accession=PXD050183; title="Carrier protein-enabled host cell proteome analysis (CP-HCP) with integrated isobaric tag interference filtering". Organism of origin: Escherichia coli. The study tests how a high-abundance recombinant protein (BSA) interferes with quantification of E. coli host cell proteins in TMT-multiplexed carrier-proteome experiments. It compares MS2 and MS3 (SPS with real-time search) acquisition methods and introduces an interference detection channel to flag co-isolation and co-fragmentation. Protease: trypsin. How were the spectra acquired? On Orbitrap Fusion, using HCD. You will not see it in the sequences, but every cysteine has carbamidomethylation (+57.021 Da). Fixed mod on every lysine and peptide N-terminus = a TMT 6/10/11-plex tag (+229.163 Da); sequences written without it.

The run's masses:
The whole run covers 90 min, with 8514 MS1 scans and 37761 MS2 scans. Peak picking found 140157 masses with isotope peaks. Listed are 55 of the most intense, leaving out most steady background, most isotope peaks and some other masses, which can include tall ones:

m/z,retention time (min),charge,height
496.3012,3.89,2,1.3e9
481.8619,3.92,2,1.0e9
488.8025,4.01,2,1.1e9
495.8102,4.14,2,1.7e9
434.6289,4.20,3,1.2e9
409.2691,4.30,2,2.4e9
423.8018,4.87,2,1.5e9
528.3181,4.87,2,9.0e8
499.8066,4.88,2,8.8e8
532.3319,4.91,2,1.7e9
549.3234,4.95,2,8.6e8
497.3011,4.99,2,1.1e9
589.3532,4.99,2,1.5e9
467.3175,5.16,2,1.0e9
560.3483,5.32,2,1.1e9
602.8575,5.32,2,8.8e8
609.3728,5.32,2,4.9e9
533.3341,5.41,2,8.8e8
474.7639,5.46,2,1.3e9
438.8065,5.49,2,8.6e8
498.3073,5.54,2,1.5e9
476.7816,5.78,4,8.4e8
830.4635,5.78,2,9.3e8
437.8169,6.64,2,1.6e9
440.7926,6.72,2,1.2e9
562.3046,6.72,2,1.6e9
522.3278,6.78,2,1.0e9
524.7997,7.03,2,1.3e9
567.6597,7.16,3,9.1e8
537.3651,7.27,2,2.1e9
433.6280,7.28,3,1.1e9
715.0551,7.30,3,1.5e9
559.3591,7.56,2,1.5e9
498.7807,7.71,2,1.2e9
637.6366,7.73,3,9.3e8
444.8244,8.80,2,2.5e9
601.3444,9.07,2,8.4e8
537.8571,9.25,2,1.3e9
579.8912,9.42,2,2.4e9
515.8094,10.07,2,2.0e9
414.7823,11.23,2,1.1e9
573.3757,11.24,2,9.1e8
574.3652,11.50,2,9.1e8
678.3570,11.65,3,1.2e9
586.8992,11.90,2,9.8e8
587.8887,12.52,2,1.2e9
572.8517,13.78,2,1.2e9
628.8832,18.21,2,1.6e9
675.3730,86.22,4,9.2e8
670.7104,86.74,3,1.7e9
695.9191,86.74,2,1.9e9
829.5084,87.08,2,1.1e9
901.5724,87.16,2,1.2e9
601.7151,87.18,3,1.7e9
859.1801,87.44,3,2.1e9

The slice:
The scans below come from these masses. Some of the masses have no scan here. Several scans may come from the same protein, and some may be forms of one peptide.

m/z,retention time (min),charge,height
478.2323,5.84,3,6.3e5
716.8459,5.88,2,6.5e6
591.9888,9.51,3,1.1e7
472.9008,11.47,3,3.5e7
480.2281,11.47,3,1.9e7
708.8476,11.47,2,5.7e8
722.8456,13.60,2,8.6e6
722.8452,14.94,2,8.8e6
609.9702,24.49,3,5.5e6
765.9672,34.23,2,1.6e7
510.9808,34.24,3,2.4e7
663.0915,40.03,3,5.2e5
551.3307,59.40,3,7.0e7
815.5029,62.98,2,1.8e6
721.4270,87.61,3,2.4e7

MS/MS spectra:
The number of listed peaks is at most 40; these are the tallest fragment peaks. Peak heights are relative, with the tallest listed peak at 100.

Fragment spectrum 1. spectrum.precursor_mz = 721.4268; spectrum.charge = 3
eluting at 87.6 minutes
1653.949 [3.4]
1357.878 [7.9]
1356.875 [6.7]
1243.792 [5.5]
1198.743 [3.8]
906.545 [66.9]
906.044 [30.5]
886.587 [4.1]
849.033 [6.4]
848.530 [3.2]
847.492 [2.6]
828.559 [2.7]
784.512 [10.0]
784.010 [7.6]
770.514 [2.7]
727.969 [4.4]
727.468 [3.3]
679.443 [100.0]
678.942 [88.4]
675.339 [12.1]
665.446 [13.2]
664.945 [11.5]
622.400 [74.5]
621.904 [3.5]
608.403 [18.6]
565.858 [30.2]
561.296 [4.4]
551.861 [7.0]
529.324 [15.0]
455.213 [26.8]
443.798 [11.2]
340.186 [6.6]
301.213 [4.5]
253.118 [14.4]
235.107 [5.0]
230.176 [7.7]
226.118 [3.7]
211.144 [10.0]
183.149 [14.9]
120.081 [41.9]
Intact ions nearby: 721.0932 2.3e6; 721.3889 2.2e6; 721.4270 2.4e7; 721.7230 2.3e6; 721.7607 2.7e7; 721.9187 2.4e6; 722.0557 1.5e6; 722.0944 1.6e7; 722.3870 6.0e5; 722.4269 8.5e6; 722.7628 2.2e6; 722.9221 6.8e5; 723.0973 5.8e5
Proposed peptides:
* AIDKPFLLPIEDVFS, confident, 99%
What each peak is:
- 120.081: imm(F)
- 183.149: int LP-CO
- 211.144: int LP
- 235.107: y2-H2O
- 253.118: y2
- 301.213: b1
- 443.798: b4^2
- 529.324: b3
- 565.858: b6^2
- 622.400: b7^2
- 678.942: b8^2
- 679.443: b8^2+i
- 727.468: b9^2
- 727.969: b9^2+i
- 784.010: b10^2
- 784.512: b10^2+i
- 848.530: b11^2
- 849.033: b11^2+i
- 886.587: b4
- 906.044: b12^2
- 1243.792: b7
- 1356.875: b8
- 1357.878: b8+i

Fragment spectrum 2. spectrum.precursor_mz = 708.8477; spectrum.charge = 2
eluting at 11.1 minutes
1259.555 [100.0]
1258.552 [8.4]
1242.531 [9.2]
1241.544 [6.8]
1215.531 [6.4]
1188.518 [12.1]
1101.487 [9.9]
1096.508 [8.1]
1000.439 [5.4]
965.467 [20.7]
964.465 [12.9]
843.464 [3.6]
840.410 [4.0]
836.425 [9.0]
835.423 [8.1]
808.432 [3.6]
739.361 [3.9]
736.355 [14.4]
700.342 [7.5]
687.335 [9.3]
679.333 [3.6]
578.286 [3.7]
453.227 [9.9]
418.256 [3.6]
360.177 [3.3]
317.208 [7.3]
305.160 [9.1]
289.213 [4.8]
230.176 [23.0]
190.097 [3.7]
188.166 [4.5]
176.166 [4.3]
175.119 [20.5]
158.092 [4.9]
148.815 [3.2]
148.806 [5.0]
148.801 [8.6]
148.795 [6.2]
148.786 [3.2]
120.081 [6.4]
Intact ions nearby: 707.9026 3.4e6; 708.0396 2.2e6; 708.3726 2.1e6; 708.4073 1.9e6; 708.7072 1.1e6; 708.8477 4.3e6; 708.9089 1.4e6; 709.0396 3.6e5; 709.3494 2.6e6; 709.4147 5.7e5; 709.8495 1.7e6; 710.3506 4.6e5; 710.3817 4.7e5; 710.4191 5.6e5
Proposed peptides:
* STCTGVEMFR, confident, 99%
What each peak is:
- 120.081: imm(F)
- 158.092: y1-NH3
- 175.119: y1
- 289.213: a1
- 305.160: y2-NH3
- 317.208: b1
- 418.256: b2
- 453.227: y3
- 578.286: b3
- 679.333: b4
- 700.342: precursor-NH3^2
- 736.355: b5
- 835.423: b6
- 964.465: b7

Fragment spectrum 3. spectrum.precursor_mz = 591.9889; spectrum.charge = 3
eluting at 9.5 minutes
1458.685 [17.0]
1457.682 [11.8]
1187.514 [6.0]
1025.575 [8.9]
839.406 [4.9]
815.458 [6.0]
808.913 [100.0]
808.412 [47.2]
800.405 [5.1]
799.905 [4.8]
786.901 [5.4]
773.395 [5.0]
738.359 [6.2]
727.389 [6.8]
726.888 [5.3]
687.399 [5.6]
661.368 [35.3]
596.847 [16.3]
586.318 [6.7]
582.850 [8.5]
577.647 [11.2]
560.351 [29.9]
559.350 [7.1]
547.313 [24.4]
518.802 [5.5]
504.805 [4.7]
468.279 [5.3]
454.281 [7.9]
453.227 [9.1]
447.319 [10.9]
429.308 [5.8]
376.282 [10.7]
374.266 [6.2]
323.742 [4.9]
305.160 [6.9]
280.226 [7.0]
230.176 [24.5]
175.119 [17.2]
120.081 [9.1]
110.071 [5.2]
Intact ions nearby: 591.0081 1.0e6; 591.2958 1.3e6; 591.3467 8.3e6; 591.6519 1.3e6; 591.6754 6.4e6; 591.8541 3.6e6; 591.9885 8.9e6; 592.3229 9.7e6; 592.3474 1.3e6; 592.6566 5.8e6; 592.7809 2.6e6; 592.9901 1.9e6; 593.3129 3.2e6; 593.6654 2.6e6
Proposed peptides:
* KSTCTGVEMFR, confident, 99%
What each peak is:
- 120.081: imm(F)
- 175.119: y1
- 305.160: y2-NH3
- 453.227: y3
- 468.279: b4^2
- 518.802: b5^2
- 547.313: b6^2
- 586.318: precursor-NH3^3
- 596.847: b7^2
- 661.368: b8^2
- 726.888: b9^2
- 727.389: b9^2+i
- 738.359: y6
- 800.405: b10^2
- 839.406: y7
- 1187.514: y10

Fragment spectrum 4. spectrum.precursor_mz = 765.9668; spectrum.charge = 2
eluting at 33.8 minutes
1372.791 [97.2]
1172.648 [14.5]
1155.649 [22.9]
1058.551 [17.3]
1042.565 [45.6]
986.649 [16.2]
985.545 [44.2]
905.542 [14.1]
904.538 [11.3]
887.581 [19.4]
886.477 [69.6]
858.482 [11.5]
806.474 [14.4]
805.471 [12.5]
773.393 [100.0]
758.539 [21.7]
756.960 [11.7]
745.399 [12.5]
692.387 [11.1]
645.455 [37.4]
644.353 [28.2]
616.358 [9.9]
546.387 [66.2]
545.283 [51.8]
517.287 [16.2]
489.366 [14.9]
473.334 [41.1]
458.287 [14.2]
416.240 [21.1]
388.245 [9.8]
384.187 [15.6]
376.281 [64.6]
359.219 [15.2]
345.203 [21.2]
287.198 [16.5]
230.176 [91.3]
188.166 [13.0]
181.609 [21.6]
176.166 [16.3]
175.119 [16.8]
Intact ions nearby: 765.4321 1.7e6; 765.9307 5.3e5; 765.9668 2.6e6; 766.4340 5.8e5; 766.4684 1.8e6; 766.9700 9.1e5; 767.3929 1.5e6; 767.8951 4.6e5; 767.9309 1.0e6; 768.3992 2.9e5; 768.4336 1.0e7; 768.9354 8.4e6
Proposed peptides:
* GEEVEIVGIK, confident, 99%
What each peak is:
- 287.198: b1
- 376.281: y1
- 388.245: a2
- 416.240: b2
- 489.366: y2
- 517.287: a3
- 545.283: b3
- 546.387: y3
- 616.358: a4
- 644.353: b4
- 645.455: y4
- 745.399: a5
- 756.960: precursor-H2O^2
- 758.539: y5
- 773.393: b5
- 858.482: a6
- 886.477: b6
- 887.581: y6
- 985.545: b7
- 986.649: y7
- 1042.565: b8
- 1155.649: b9

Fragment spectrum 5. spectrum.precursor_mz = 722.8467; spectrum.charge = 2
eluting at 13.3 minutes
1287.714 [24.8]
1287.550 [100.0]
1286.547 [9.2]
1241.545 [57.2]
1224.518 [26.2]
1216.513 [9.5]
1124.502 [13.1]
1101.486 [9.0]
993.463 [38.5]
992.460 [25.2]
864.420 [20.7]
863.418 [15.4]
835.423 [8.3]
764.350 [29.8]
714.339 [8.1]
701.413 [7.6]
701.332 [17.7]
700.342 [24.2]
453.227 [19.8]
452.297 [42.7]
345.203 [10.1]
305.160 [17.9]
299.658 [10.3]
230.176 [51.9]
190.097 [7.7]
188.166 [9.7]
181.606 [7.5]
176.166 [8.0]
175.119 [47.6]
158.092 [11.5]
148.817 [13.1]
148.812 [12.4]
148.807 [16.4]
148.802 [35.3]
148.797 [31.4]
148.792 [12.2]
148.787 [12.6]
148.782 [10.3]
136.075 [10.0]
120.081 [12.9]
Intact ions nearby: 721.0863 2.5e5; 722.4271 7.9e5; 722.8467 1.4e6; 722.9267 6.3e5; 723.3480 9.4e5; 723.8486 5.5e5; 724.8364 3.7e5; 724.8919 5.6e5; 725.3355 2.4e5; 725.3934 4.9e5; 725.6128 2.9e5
Relative to scan 2, this peptide measures about 28.00 Da heavier. Shared peaks include that scan's y1 and y3. Moved by the same mass: scan 2's b1 to 345.203, b5 to 764.350, b6 to 863.418, b7 to 992.460.
Proposed peptides:
* S(+27.99)TCTGVEMFR, likely, 80%
* ST(+27.99)CTGVEMFR, unlikely, 5%
What each peak is, taking the likeliest candidate:
- 120.081: imm(F)
- 158.092: y1-NH3
- 175.119: y1
- 305.160: y2-NH3
- 345.203: b1
- 453.227: y3
- 714.339: precursor-NH3^2
- 764.350: b5
- 835.423: a6
- 863.418: b6
- 992.460: b7

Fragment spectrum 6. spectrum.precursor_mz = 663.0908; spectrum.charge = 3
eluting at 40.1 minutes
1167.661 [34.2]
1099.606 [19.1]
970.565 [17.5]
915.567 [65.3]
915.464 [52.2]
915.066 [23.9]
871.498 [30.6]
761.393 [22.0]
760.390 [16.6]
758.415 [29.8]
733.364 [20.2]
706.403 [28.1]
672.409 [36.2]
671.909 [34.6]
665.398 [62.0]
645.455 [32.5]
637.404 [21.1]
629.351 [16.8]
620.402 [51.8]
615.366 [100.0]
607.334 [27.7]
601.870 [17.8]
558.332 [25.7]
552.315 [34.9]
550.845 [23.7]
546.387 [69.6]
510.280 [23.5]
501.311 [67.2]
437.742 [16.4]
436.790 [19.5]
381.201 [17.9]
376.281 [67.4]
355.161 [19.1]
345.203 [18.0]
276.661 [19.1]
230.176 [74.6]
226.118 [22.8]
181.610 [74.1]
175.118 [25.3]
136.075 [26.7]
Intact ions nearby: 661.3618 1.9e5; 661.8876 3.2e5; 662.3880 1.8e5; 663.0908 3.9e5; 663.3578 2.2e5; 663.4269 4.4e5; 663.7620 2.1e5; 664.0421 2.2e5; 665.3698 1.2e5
Relative to scan 4, the neutral mass is about 456.33 Da heavier. Shared peaks include that scan's y1, y3 and y4.
Proposed peptides:
* KVGEEVEIVGIK, confident, 99%
What each peak is:
- 376.281: y1
- 436.790: b4^2
- 501.311: b5^2
- 546.387: y3
- 550.845: b6^2
- 615.366: b7^2
- 645.455: y4
- 671.909: b8^2
- 672.409: b8^2+i

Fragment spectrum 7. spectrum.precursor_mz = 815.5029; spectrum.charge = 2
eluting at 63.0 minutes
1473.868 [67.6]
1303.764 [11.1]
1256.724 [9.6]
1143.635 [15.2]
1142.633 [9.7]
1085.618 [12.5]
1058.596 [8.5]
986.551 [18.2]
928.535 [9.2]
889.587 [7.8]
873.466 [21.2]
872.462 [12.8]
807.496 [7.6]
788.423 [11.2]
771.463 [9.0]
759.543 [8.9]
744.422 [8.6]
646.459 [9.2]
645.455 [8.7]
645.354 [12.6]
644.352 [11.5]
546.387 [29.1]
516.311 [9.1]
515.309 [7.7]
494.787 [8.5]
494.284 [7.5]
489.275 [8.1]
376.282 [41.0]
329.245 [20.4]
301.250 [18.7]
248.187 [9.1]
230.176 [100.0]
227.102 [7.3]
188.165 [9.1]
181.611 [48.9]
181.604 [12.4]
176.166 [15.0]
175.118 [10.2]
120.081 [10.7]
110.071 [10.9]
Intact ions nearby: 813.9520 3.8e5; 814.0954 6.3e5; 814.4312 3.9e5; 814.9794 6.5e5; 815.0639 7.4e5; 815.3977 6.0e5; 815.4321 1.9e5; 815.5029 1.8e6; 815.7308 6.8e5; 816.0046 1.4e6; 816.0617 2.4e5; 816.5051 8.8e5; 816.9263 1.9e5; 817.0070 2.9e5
Relative to scan 4, this peptide measures about 99.07 Da heavier. Shared peaks include scan 4's y1, y3 and y4. Shifted by that mass: scan 4's b2 to 515.309 (b3 here), b3 to 644.352 (b4 here), b5 to 872.462 (b6 here).
Proposed peptides:
* VGEEVEIVGIK, confident, 99%
What each peak is:
- 301.250: a1
- 329.245: b1
- 376.282: y1
- 515.309: b3
- 546.387: y3
- 644.352: b4
- 645.455: y4
- 872.462: b6

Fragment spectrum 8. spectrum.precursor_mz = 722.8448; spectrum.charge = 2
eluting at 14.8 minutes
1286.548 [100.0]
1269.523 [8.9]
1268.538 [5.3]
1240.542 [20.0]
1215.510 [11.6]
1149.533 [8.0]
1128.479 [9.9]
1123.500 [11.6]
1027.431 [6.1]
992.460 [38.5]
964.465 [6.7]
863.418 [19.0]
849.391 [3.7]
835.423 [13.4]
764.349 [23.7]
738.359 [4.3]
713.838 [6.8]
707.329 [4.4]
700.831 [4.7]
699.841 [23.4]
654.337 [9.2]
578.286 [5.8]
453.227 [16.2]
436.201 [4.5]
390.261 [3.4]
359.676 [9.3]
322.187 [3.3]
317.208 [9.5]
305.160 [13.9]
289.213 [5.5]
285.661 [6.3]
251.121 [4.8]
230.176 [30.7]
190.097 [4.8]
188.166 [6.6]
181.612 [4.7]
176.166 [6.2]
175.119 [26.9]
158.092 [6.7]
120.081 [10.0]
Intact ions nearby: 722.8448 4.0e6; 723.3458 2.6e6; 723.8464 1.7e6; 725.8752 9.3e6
Relative to scan 2, the neutral mass is about 27.99 Da heavier. Shared peaks include that scan's b1, b3, y1 and y3. Shifted by that mass: that scan's b4 to 707.329, b5 to 764.349, b6 to 863.418, b7 to 992.460.
Proposed peptides:
* STCT(+27.99)GVEMFR, probable, 90%
What each peak is:
- 120.081: imm(F)
- 158.092: y1-NH3
- 175.119: y1
- 305.160: y2-NH3
- 317.208: b1
- 322.187: y2
- 390.261: a2
- 436.201: y3-NH3
- 453.227: y3
- 578.286: b3
- 707.329: b4
- 713.838: precursor-H2O^2
- 738.359: y6
- 764.349: b5
- 835.423: a6
- 849.391: y7-H2O
- 863.418: b6
- 964.465: a7
- 992.460: b7
- 1027.431: y8
- 1123.500: b8
- 1128.479: y9

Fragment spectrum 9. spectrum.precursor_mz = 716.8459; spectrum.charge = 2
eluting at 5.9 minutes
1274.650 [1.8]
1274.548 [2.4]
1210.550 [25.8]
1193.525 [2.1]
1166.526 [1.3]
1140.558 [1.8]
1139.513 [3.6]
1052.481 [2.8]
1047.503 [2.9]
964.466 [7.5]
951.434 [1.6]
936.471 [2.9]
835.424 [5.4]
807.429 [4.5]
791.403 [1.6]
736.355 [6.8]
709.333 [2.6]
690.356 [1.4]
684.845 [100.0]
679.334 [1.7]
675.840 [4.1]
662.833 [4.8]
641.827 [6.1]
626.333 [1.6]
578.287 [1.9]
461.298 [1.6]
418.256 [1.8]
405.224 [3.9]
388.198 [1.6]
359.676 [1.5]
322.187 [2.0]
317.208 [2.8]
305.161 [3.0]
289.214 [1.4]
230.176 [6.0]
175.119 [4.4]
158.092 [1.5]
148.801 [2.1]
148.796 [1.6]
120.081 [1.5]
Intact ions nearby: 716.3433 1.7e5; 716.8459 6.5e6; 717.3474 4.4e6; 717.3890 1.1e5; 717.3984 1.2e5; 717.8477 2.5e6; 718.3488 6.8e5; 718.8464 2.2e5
Compared with scan 2, the neutral mass is about 16.00 Da heavier. Shared peaks include scan 2's b1, b2, b3, b4, b5, b6, b7 and y1.
Proposed peptides:
* STCTGVEM(+15.99)FR, confident, 99%
What each peak is:
- 120.081: imm(F)
- 158.092: y1-NH3
- 175.119: y1
- 289.214: a1
- 305.161: y2-NH3
- 317.208: b1
- 322.187: y2
- 405.224: y3-CH4SO
- 418.256: b2
- 578.287: b3
- 679.334: b4
- 684.845: precursor-CH4SO^2
- 736.355: b5
- 807.429: a6
- 835.424: b6
- 936.471: a7
- 964.466: b7
- 1047.503: b8-CH4SO

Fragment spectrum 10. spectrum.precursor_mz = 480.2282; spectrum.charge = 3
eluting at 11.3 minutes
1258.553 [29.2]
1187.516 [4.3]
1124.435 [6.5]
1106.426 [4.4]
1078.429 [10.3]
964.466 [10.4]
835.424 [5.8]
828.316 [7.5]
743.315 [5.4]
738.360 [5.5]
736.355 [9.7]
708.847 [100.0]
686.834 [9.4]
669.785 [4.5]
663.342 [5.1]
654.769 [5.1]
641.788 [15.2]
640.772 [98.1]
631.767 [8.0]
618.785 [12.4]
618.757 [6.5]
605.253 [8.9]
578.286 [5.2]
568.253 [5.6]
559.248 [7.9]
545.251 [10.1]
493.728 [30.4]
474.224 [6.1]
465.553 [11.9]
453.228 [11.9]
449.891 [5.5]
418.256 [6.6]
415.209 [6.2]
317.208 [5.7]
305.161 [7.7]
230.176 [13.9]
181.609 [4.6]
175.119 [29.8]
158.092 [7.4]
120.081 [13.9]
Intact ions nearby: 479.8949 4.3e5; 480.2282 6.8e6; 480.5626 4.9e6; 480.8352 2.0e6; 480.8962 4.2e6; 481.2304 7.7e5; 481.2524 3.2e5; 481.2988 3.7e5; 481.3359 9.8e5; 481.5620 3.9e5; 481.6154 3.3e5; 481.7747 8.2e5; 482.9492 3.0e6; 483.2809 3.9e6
Against scan 2, this peptide measures about 21.98 Da heavier. Recurring here: scan 2's b1, b2, b3, b5, b6, y1 and y3.
Proposed peptides:
* STCTGVEMFR + a sodium ion in place of a proton (+21.982 Da) (site open), probable, 90%
What each peak is:
- 120.081: imm(F)
- 158.092: y1-NH3
- 175.119: y1
- 305.161: y2-NH3
- 317.208: b1
- 418.256: b2
- 453.228: y3
- 474.224: precursor-H2O^3
- 578.286: b3
- 736.355: b5
- 743.315: y6-NH3
- 835.424: b6

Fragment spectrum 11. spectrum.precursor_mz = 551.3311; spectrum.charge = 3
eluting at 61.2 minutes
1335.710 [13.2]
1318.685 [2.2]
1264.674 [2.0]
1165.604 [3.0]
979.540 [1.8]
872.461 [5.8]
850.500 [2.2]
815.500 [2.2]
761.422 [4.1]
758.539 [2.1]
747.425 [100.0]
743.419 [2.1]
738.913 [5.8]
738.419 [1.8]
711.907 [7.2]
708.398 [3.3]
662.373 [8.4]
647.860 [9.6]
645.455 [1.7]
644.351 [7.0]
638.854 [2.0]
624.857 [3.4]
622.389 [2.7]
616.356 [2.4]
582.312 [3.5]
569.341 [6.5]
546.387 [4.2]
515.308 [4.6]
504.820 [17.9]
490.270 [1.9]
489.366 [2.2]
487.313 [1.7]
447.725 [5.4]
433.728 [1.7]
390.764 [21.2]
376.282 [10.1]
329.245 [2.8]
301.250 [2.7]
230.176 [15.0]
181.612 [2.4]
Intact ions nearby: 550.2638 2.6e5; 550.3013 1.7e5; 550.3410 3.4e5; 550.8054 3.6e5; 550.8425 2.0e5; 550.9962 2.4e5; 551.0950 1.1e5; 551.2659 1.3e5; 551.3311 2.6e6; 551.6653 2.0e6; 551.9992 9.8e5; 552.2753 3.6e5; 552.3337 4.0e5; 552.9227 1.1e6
Relative to scan 7, the neutral mass is about 21.98 Da heavier. The peaks in common include scan 7's b1, b3, b4, y1, y3 and y4.
Proposed peptides:
* VGEEVEIVGIK + a sodium ion in place of a proton (+21.982 Da) (site open), probable, 90%
What each peak is:
- 301.250: a1
- 329.245: b1
- 376.282: y1
- 487.313: a3
- 489.366: y2
- 504.820: y7^2
- 515.308: b3
- 546.387: y3
- 569.341: y8^2
- 616.356: a4
- 624.857: y9-H2O^2
- 644.351: b4
- 645.455: y4
- 662.373: y10^2
- 743.419: b5
- 758.539: y5

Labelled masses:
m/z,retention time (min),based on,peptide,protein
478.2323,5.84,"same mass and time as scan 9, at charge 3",STCTGVEM(+15.99)FR,tufA
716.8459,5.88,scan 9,STCTGVEM(+15.99)FR,tufA
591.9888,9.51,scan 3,KSTCTGVEMFR,tufA
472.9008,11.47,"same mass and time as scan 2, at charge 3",STCTGVEMFR,tufA
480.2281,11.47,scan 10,STCTGVEMFR with a sodium ion in place of a proton (+21.982 Da) (unlocalised),tufA
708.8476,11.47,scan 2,STCTGVEMFR,tufA
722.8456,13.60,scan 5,S(+27.99)TCTGVEMFR (site uncertain),tufA
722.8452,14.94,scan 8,STCT(+27.99)GVEMFR,tufA
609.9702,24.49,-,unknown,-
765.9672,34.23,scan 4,GEEVEIVGIK,tufA
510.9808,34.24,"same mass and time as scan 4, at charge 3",GEEVEIVGIK,tufA
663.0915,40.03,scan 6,KVGEEVEIVGIK,tufA
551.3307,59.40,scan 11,VGEEVEIVGIK with a sodium ion in place of a proton (+21.982 Da); the site is not settled,tufA
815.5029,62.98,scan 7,VGEEVEIVGIK,tufA
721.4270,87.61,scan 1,AIDKPFLLPIEDVFS,tufA

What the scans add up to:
- Scans 1, 2, 3, 4, 5, 6, 7, 8, 9, 10 and 11: 6 peptides of Elongation factor Tu (tufA, P0A6N3). These scans cover residues 206-220, 238-249 and 253-263 of its 394 residues.